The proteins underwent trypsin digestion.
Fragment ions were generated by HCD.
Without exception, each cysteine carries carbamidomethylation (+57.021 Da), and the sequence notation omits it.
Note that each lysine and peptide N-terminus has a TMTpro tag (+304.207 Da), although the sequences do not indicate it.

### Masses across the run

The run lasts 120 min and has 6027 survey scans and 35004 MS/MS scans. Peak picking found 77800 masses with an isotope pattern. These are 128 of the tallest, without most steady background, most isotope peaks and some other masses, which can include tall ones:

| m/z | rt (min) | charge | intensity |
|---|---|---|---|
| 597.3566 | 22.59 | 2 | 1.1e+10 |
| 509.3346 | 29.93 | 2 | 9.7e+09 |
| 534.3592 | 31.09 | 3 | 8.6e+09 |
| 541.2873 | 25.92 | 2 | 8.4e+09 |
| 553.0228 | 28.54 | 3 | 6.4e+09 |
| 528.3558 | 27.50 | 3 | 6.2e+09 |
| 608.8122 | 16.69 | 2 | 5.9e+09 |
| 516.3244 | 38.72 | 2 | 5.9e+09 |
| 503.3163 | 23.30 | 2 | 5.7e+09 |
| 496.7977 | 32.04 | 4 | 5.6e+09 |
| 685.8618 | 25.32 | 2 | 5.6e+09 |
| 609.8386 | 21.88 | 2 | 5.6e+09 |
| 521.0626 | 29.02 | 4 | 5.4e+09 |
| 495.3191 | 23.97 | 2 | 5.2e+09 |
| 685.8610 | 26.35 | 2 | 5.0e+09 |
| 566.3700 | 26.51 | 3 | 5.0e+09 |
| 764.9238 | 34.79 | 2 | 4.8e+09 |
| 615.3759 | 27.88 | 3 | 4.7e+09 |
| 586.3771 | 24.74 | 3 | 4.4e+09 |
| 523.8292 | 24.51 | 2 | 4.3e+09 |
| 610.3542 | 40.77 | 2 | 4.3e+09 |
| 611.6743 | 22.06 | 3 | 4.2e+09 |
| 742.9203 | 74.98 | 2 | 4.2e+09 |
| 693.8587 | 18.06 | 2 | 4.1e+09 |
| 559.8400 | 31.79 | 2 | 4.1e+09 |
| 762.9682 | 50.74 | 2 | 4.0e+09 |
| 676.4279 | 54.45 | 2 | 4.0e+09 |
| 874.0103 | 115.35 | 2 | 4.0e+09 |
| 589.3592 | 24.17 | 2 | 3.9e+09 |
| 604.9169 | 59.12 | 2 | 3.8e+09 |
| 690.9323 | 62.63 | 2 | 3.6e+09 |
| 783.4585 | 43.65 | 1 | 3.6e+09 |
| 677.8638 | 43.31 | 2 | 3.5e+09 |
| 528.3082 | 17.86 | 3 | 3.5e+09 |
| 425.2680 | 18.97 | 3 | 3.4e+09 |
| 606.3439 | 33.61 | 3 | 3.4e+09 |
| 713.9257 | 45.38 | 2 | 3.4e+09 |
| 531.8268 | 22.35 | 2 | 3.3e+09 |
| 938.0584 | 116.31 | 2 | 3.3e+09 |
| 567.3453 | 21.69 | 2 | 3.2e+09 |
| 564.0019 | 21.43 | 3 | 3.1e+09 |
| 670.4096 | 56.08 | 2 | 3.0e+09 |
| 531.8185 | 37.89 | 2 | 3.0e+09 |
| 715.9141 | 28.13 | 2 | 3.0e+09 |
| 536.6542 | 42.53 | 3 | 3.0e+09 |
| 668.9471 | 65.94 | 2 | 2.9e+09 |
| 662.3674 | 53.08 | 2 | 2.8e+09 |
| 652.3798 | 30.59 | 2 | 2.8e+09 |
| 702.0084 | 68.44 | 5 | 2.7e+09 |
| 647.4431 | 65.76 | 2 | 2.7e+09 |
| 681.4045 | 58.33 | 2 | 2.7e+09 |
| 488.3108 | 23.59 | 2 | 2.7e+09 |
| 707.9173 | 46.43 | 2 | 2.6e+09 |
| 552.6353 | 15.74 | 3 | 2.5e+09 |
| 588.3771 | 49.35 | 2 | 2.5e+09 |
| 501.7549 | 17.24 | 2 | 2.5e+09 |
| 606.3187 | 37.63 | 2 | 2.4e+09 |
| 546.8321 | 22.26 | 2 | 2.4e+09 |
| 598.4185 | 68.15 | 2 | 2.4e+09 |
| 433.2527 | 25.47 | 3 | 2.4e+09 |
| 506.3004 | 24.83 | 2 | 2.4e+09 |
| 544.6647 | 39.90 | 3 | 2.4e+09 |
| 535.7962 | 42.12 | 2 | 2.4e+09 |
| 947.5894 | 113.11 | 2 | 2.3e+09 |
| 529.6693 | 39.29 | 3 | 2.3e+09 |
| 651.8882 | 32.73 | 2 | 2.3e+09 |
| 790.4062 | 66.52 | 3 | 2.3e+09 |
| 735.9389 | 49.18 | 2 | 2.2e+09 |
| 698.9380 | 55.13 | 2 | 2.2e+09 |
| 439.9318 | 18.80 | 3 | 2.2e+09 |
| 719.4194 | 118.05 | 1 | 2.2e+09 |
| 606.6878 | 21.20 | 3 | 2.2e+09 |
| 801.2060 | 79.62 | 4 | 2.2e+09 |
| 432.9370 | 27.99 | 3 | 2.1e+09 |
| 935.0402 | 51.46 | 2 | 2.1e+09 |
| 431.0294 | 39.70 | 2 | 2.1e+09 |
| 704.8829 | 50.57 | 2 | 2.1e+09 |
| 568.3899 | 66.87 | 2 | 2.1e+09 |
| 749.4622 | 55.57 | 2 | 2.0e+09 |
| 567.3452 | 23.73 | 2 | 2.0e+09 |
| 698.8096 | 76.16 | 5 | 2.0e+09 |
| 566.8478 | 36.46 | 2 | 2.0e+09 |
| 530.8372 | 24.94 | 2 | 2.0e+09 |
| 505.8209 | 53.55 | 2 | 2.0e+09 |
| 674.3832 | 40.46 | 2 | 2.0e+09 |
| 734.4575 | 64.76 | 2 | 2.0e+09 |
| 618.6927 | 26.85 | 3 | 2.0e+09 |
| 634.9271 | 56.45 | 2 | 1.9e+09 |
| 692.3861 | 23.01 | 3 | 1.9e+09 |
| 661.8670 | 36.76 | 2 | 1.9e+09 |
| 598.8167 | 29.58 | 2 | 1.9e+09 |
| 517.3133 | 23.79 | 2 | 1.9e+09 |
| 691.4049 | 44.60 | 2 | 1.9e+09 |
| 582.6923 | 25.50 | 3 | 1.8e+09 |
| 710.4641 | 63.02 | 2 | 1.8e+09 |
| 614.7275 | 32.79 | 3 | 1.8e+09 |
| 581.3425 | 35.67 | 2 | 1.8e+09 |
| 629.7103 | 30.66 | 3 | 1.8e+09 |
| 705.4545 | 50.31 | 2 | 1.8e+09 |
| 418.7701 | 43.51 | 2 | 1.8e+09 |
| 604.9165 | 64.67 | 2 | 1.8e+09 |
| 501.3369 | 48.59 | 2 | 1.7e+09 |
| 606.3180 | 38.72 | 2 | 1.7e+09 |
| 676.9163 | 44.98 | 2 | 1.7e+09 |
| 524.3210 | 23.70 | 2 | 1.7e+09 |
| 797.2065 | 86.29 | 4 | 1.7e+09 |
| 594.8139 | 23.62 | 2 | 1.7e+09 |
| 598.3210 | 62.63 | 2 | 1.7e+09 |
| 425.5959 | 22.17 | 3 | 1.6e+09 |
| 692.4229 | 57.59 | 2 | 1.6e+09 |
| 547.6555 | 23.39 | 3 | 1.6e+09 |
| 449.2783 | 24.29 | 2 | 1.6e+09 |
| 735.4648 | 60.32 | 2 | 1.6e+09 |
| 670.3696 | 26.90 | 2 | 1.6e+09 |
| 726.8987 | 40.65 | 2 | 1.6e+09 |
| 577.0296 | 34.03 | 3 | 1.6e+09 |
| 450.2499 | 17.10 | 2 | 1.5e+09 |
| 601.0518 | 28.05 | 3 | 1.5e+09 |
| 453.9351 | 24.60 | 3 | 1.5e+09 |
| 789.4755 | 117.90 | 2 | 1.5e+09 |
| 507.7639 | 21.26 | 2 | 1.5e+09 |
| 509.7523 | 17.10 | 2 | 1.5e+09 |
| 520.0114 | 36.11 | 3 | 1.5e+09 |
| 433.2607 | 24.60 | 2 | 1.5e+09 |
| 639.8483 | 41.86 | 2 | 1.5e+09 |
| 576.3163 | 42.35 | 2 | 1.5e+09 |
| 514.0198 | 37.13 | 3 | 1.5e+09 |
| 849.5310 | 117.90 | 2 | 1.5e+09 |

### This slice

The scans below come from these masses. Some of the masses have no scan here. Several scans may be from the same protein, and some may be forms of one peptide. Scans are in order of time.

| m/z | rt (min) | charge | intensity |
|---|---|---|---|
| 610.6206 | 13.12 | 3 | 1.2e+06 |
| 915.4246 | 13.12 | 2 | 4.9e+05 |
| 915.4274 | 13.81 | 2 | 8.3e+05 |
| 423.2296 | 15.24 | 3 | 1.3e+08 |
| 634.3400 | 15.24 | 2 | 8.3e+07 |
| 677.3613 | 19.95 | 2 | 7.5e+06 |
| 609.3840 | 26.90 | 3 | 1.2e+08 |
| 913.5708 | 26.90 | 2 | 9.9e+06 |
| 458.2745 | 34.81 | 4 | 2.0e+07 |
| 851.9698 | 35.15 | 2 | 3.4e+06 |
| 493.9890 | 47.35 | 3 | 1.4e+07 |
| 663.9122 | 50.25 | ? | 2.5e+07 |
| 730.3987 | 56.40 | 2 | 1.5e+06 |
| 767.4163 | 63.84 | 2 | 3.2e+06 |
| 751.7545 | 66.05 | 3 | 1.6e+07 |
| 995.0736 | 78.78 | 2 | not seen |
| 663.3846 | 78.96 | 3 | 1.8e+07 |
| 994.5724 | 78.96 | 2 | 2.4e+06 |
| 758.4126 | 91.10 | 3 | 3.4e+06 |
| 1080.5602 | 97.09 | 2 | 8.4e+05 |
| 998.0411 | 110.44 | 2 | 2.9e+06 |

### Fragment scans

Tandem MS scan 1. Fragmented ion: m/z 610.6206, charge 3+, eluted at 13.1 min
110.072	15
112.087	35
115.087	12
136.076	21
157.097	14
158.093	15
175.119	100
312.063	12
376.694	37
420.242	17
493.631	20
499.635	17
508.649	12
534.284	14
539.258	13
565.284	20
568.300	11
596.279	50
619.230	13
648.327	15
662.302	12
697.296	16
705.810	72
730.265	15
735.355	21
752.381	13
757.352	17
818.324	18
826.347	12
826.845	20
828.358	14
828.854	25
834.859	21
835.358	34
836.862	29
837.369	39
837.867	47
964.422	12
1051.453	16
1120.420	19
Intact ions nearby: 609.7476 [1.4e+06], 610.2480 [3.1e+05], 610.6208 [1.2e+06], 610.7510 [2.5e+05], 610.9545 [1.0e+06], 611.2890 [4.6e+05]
Explained peaks: 175.119 is y1; 539.258 is y4; 596.279 is y5; 752.381 is y6; 376.694 is y6^2; 705.810 is y12^2; 420.242 is b1; 534.284 is b2; 648.327 is b3; 158.093 is y1-NH3; 735.355 is y6-NH3; 964.422 is y8-NH3; 1051.453 is y9-NH3; 697.296 is y12-NH3^2; 112.087 is imm R-NH3; 136.076 is imm Y
Putative peptide: DNNNSNN(+0.98)RGSYNR
Confidence: 99%

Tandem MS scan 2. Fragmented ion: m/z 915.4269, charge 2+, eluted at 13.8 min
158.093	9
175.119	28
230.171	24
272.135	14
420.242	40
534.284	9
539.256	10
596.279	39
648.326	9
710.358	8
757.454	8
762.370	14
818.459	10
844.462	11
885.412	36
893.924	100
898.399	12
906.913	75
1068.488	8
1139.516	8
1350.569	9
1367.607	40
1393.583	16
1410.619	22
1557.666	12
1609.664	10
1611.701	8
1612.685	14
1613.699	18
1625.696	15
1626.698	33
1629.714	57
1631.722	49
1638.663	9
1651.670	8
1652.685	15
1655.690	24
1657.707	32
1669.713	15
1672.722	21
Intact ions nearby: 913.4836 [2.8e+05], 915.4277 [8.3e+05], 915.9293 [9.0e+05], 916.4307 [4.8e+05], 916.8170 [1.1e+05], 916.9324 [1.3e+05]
The same neutral mass as scan 1, at another charge. A modification may sit on another residue here, which would move the fragments between the two sites. Recurring here: scan 1's b1, b2, b3, y1, y4 and y5.
Explained peaks: 175.119 is y1; 539.256 is y4; 596.279 is y5; 1068.488 is y9; 1410.619 is y12; 420.242 is b1; 534.284 is b2; 648.326 is b3; 762.370 is b4; 158.093 is y1-NH3; 272.135 is y2-NH3; 1393.583 is y12-NH3; 906.913 is precursor-NH3^2
Putative peptide: DNNNSNNR(+0.98)GSYNR
Confidence: 55%
Other contenders: DNNNSNN(+0.98)RGSYNR, probability 25%; DNNNSN(+0.98)NRGSYNR, probability 10%
Positional isomers that this scan does not fully resolve.

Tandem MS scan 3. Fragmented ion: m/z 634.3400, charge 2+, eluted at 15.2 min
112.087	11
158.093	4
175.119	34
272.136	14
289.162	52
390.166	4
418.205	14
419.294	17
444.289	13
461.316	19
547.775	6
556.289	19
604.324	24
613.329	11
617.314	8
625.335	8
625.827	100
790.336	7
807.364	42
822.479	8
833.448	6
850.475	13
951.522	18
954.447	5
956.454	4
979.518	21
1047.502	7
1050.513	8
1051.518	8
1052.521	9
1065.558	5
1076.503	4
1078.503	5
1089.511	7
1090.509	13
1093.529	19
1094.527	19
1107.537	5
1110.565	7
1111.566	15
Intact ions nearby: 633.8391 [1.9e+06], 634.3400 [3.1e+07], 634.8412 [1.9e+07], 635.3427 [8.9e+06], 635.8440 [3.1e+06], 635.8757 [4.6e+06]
Explained peaks: 175.119 is y1; 289.162 is y2; 418.205 is y3; 807.364 is y6; 461.316 is b1; 850.475 is b4; 979.518 is b5; 158.093 is y1-NH3; 272.136 is y2-NH3; 790.336 is y6-NH3; 833.448 is b4-NH3; 822.479 is a4; 951.522 is a5; 625.335 is precursor-H2O^2; 625.827 is precursor-NH3^2; 390.166 is internal PYE; 112.087 is imm R-NH3
Putative peptide: RPYEENR
Confidence: 95%

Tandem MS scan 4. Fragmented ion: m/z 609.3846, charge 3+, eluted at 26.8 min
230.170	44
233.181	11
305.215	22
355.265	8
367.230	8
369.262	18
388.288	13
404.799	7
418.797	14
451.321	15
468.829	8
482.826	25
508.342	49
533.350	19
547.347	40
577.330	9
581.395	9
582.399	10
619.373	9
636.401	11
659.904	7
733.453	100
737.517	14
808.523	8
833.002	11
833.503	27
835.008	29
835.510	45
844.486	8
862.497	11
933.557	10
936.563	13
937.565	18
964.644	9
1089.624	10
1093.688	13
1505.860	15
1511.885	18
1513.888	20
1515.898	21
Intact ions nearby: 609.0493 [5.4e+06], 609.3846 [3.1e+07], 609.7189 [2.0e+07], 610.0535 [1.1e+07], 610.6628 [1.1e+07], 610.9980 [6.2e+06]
Explained peaks: 451.321 is y1; 508.342 is y2; 636.401 is y3; 733.453 is y4; 367.230 is y4^2; 862.497 is y5; 1089.624 is y7; 737.517 is b1; 369.262 is b1^2; 418.797 is b2^2; 964.644 is b3; 482.826 is b3^2; 1093.688 is b4; 547.347 is b4^2; 659.904 is b6^2; 619.373 is y3-NH3; 844.486 is y5-H2O; 305.215 is whole tag
Putative peptide: KVQEPQGK
Confidence: 99%

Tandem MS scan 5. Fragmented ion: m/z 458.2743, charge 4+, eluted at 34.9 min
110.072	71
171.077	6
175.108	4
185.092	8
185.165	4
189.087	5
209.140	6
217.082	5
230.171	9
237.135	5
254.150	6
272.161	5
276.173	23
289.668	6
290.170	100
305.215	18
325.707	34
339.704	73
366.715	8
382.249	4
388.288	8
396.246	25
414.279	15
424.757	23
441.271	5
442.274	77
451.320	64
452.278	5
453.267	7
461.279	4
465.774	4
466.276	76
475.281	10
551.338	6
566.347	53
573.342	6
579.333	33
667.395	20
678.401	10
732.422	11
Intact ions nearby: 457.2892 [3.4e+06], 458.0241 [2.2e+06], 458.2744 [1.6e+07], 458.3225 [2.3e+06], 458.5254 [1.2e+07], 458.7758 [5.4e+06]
Explained peaks: 451.320 is y1; 566.347 is y2; 667.395 is y3; 441.271 is y5^2; 442.274 is b1; 579.333 is b2; 290.170 is b2^2; 678.401 is b3; 339.704 is b3^2; 396.246 is b4^2; 424.757 is b5^2; 475.281 is b6^2; 466.276 is b6-H2O^2; 573.342 is b8-H2O^2; 414.279 is a1; 551.338 is a2; 189.087 is internal TD-CO; 209.140 is internal HV-CO; 217.082 is internal TD; 237.135 is internal HV; 254.150 is internal LGT-H2O; 272.161 is internal LGT; 110.072 is imm H; 305.215 is whole tag
Putative peptide: HHVLGTITTDK
Confidence: 99%

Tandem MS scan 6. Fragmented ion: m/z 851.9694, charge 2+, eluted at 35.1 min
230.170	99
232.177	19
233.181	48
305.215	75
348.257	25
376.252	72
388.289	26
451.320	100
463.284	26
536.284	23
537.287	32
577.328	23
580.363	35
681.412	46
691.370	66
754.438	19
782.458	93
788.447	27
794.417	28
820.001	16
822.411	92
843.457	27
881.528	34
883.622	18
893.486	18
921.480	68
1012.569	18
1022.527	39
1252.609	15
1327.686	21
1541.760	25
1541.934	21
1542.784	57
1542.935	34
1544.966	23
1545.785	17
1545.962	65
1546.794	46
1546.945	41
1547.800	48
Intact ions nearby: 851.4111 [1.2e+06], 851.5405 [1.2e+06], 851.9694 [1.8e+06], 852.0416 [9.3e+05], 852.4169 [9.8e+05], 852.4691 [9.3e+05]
Explained peaks: 451.320 is y1; 580.363 is y2; 681.412 is y3; 782.458 is y4; 881.528 is y5; 1012.569 is y6; 1327.686 is y9; 376.252 is b1; 463.284 is b2; 577.328 is b3; 691.370 is b4; 822.411 is b5; 921.480 is b6; 1022.527 is b7; 1252.609 is b9; 348.257 is a1; 794.417 is a5; 893.486 is a6; 843.457 is precursor-NH3^2; 305.215 is whole tag
Putative peptide: ASNNMVTTEK
Confidence: 99%

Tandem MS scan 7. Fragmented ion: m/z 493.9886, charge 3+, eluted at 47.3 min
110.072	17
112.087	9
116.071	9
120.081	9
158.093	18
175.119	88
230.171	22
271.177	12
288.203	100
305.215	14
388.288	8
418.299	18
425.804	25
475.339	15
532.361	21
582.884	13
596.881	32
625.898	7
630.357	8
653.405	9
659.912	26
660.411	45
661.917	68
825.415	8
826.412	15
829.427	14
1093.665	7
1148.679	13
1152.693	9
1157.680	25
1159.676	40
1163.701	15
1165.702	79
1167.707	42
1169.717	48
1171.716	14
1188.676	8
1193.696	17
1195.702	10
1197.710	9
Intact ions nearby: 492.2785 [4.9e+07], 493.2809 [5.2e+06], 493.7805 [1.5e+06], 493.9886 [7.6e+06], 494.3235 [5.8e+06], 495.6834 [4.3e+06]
Explained peaks: 175.119 is y1; 288.203 is y2; 630.357 is y5; 418.299 is b1; 425.804 is b2^2; 475.339 is b3^2; 532.361 is b4^2; 596.881 is b5^2; 158.093 is y1-NH3; 271.177 is y2-NH3; 112.087 is imm R-NH3; 305.215 is whole tag
Putative peptide: LKVNELR
Confidence: 99%

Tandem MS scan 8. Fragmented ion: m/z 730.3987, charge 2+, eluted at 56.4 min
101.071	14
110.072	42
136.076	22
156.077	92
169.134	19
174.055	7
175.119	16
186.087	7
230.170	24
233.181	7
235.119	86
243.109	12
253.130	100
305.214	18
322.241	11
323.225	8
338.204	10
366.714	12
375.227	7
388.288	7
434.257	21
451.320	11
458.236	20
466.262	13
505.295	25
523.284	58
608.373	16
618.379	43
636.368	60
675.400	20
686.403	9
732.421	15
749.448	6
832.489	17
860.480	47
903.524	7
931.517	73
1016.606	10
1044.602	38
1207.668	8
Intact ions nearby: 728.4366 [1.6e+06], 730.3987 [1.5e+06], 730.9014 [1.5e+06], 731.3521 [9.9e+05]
Explained peaks: 156.077 is y1; 253.130 is y2; 434.257 is b1; 505.295 is b2; 618.379 is b3; 675.400 is b4; 732.421 is b5; 860.480 is b6; 931.517 is b7; 1044.602 is b8; 1207.668 is b9; 235.119 is y2-H2O; 832.489 is a6; 903.524 is a7; 1016.606 is a8; 186.087 is internal GQ; 243.109 is internal GGQ; 101.071 is imm Q; 110.072 is imm H; 136.076 is imm Y; 305.214 is whole tag
Putative peptide: EALGGQALYPH
Confidence: 99%

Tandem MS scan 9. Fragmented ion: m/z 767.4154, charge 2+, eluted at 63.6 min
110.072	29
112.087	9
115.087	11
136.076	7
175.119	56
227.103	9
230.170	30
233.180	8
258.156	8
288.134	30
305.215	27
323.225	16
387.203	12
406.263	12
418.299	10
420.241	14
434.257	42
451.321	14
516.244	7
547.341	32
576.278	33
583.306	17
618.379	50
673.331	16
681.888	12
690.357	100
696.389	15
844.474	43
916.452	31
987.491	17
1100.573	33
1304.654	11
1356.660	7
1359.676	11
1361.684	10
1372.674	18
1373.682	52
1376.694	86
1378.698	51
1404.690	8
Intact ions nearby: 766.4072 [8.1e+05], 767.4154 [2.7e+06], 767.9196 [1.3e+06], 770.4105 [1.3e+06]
Explained peaks: 175.119 is y1; 690.357 is y5; 916.452 is y7; 987.491 is y8; 1100.573 is y9; 434.257 is b1; 547.341 is b2; 618.379 is b3; 844.474 is b5; 576.278 is y4-NH3; 673.331 is y5-NH3; 406.263 is a1; 227.103 is internal PE; 288.134 is internal PW(+3.99); 387.203 is internal PW(+3.99)V; 516.244 is internal EPW(+3.99)V; 112.087 is imm R-NH3; 305.215 is whole tag
Putative peptide: ELAPEPW(+3.99)VER
Confidence: 85%
Other contenders: another sequence or form, probability 15%

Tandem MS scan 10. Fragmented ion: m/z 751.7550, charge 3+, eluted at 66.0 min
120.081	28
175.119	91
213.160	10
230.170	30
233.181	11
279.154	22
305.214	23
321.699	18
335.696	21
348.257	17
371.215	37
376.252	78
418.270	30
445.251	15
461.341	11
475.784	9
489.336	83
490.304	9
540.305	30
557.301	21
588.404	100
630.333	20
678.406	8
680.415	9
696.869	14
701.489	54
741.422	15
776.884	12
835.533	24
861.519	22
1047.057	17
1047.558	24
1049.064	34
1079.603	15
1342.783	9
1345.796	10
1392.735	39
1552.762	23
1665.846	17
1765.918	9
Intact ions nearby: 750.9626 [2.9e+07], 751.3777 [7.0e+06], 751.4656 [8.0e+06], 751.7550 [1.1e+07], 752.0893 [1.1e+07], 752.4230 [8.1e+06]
Explained peaks: 175.119 is y1; 835.533 is y4; 418.270 is y4^2; 475.784 is y5^2; 1079.603 is y6; 540.305 is y6^2; 1392.735 is y9; 696.869 is y9^2; 1552.762 is y10; 776.884 is y10^2; 1665.846 is y11; 376.252 is b1; 489.336 is b2; 588.404 is b3; 701.489 is b4; 861.519 is b5; 348.257 is a1; 461.341 is a2; 213.160 is internal IV; 305.214 is whole tag
Putative peptide: AIVICPTDEDLKDR
Confidence: 99%

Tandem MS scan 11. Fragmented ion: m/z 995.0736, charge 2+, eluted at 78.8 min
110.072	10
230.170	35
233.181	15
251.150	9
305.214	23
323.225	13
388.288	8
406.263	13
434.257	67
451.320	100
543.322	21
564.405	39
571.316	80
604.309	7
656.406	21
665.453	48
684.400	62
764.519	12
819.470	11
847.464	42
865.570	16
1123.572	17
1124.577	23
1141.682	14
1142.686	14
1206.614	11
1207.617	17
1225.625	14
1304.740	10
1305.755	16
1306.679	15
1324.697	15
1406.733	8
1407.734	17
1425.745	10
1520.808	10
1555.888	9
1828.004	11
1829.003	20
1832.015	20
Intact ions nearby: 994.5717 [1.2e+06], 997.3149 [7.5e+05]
Explained peaks: 451.320 is y1; 564.405 is y2; 665.453 is y3; 764.519 is y4; 865.570 is y5; 1141.682 is y7; 1304.740 is y8; 434.257 is b1; 571.316 is b2; 684.400 is b3; 847.464 is b4; 1123.572 is b6; 1206.614 is b7-H2O; 1406.733 is b9-H2O; 406.263 is a1; 543.322 is a2; 656.406 is a3; 819.470 is a4; 251.150 is internal HL; 110.072 is imm H; 305.214 is whole tag; 1124.577 is b6 iso1; 1142.686 is y7 iso1; 1207.617 is b7-H2O iso1; 1305.755 is y8 iso1; 1407.734 is b9-H2O iso1
Putative peptide: EHLYFETVTIK with an M+1 precursor
Confidence: 99%

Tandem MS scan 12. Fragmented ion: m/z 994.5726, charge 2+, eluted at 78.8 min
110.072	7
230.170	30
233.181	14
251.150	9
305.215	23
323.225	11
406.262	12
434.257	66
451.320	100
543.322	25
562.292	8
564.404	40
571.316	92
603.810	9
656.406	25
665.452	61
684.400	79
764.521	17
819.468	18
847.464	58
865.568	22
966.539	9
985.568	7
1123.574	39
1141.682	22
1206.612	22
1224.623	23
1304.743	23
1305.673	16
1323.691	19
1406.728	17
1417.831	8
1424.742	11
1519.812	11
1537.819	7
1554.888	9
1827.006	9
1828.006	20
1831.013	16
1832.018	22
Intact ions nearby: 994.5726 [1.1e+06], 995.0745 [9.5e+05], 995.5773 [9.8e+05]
Explained peaks: 451.320 is y1; 564.404 is y2; 665.452 is y3; 764.521 is y4; 865.568 is y5; 1141.682 is y7; 1304.743 is y8; 1417.831 is y9; 1554.888 is y10; 434.257 is b1; 571.316 is b2; 684.400 is b3; 847.464 is b4; 1123.574 is b6; 562.292 is b6^2; 1224.623 is b7; 1323.691 is b8; 1424.742 is b9; 1537.819 is b10; 1206.612 is b7-H2O; 603.810 is b7-H2O^2; 1305.673 is b8-H2O; 1406.728 is b9-H2O; 1519.812 is b10-H2O; 406.262 is a1; 543.322 is a2; 656.406 is a3; 819.468 is a4; 985.568 is precursor-H2O^2; 251.150 is internal HL; 110.072 is imm H; 305.215 is whole tag
Putative peptide: EHLYFETVTIK
Confidence: 99%

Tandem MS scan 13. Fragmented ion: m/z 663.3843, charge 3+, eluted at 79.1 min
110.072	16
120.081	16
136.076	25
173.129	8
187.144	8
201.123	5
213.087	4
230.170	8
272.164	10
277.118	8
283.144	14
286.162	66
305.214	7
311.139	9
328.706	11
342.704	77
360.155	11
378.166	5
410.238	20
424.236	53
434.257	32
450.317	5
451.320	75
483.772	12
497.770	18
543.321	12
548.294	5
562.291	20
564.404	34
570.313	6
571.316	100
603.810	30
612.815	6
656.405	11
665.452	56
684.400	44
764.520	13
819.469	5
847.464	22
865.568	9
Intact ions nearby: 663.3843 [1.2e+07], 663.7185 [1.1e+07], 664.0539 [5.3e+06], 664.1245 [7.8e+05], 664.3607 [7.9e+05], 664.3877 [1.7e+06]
The same neutral mass as scan 12, at another charge and at about the same time. The peaks in common include that scan's b3, b4, b6^2, y1, y2, y3, y4 and y5.
Explained peaks: 451.320 is y1; 564.404 is y2; 665.452 is y3; 764.520 is y4; 865.568 is y5; 434.257 is b1; 571.316 is b2; 286.162 is b2^2; 684.400 is b3; 342.704 is b3^2; 847.464 is b4; 424.236 is b4^2; 497.770 is b5^2; 562.291 is b6^2; 612.815 is b7^2; 603.810 is b7-H2O^2; 543.321 is a2; 656.405 is a3; 819.469 is a4; 173.129 is internal TV-CO; 201.123 is internal TV; 277.118 is internal FE; 283.144 is internal YF-CO; 311.139 is internal YF; 360.155 is internal FET-H2O; 378.166 is internal FET; 110.072 is imm H; 120.081 is imm F; 136.076 is imm Y; 305.214 is whole tag
Putative peptide: EHLYFETVTIK
Confidence: 99%

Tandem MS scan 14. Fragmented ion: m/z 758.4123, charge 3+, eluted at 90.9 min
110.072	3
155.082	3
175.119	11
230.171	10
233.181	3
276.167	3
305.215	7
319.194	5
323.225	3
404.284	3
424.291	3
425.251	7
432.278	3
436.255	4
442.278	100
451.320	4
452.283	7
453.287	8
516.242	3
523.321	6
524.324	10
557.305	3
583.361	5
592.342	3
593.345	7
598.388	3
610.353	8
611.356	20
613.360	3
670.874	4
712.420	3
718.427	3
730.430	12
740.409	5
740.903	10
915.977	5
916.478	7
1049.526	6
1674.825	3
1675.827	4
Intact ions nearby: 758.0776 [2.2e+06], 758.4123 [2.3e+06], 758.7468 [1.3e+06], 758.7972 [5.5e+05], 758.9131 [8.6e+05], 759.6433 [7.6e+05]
Explained peaks: 175.119 is y1; 442.278 is y4; 557.305 is y5; 436.255 is b1; 613.360 is b5^2; 670.874 is b6^2; 915.977 is b10^2; 425.251 is y4-NH3; 155.082 is internal PG; 305.215 is whole tag; 916.478 is b10^2 iso1
Putative peptide: MLEKDDFLDDPGLR with an M+1 precursor
Confidence: 90%

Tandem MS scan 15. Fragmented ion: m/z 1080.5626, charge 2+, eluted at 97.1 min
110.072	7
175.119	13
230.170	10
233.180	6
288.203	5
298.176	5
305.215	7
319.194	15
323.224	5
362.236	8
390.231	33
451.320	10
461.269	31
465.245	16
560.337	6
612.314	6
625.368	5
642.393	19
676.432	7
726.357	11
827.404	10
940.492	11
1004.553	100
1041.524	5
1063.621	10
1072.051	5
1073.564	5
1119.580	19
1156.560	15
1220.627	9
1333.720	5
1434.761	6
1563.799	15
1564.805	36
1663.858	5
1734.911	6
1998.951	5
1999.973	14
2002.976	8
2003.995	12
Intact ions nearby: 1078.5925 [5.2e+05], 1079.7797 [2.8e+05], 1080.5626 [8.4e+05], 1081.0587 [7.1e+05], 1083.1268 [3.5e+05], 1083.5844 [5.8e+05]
Explained peaks: 175.119 is y1; 642.393 is y6; 1004.553 is y9; 1119.580 is y10; 1220.627 is y11; 1333.720 is y12; 1434.761 is y13; 465.245 is b1; 612.314 is b2; 726.357 is b3; 827.404 is b4; 940.492 is b5; 1156.560 is b7; 625.368 is y6-NH3; 1072.051 is precursor-NH3^2; 298.176 is internal PSL; 305.215 is whole tag
Putative peptide: CFNTLTN(+0.98)SFQPSLLGR
Confidence: 98%

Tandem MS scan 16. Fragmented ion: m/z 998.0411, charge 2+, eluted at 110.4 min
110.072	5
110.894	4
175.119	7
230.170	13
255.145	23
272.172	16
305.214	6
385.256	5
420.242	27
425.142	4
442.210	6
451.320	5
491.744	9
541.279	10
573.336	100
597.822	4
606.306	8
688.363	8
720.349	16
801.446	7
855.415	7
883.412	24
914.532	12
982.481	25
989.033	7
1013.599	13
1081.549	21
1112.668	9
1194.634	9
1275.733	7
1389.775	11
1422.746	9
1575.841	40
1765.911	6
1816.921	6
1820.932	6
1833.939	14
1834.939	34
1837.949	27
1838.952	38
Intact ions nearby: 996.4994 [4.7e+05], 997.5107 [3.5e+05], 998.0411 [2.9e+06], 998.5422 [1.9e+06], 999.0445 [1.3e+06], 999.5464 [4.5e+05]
Explained peaks: 175.119 is y1; 272.172 is y2; 385.256 is y3; 573.336 is y5; 688.363 is y6; 801.446 is y7; 914.532 is y8; 1013.599 is y9; 1112.668 is y10; 1275.733 is y11; 1389.775 is y12; 1575.841 is y14; 420.242 is b1; 606.306 is b3; 720.349 is b4; 883.412 is b5; 982.481 is b6; 1081.549 is b7; 1194.634 is b8; 1422.746 is b10; 255.145 is y2-NH3; 855.415 is a5; 989.033 is precursor-H2O^2; 305.214 is whole tag
Putative peptide: DGENYVVLLDSTLPR
Confidence: 99%

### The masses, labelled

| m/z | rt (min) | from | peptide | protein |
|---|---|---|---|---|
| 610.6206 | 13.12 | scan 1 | DNNNSNN(+0.98)RGSYNR | HNRNPUL1 |
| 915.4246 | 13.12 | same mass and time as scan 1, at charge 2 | DNNNSNN(+0.98)RGSYNR | HNRNPUL1 |
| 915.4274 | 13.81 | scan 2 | DNNNSNNR(+0.98)GSYNR (site uncertain) | HNRNPUL1 |
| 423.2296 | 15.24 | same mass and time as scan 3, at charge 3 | RPYEENR | HNRNPUL1 |
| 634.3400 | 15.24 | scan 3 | RPYEENR | HNRNPUL1 |
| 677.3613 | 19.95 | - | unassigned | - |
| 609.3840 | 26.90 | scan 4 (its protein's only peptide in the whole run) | KVQEPQGK | VKORC1 (rests on one peptide) |
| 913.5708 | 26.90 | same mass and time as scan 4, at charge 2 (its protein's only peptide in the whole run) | KVQEPQGK | VKORC1 (rests on one peptide) |
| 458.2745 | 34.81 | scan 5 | HHVLGTITTDK | NOMO1 (or a close relative) |
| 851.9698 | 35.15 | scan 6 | ASNNMVTTEK | ADAR |
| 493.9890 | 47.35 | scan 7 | LKVNELR | HNRNPUL1 |
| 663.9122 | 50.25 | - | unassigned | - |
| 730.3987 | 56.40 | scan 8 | EALGGQALYPH | HNRNPUL1 |
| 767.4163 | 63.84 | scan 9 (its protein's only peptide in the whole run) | ELAPEPW(+3.99)VER | HGH1 (rests on one peptide) |
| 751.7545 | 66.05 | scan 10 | AIVICPTDEDLKDR | HNRNPUL1 |
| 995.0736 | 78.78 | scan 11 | EHLYFETVTIK with an M+1 precursor | NOMO1 (or a close relative) |
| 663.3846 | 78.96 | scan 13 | EHLYFETVTIK | NOMO1 (or a close relative) |
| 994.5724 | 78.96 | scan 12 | EHLYFETVTIK | NOMO1 (or a close relative) |
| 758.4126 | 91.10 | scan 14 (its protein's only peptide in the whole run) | MLEKDDFLDDPGLR with an M+1 precursor | POLR3D (rests on one peptide) |
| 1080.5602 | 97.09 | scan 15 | CFNTLTN(+0.98)SFQPSLLGR | ADAR |
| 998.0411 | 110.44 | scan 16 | DGENYVVLLDSTLPR | NOMO1 (or a close relative) |

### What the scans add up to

- Scans 1, 2, 3, 7, 8 and 10: 5 peptides of Heterogeneous nuclear ribonucleoprotein U-like protein 1 (HNRNPUL1, Q9BUJ2). These scans cover residues 6-12, 173-179, 361-371, 528-541 and 678-690 of its 856 residues.
- Scans 5, 11, 12, 13 and 16: 3 peptides of BOS complex subunit NOMO1 (NOMO1, Q15155). These scans cover residues 382-392, 666-676 and 1106-1120 of its 1222 residues. Each could also come from a close relative.
- Scans 6 and 15: 2 peptides of Double-stranded RNA-specific adenosine deaminase (ADAR, P55265). These scans cover residues 399-408 and 851-866 of its 1226 residues.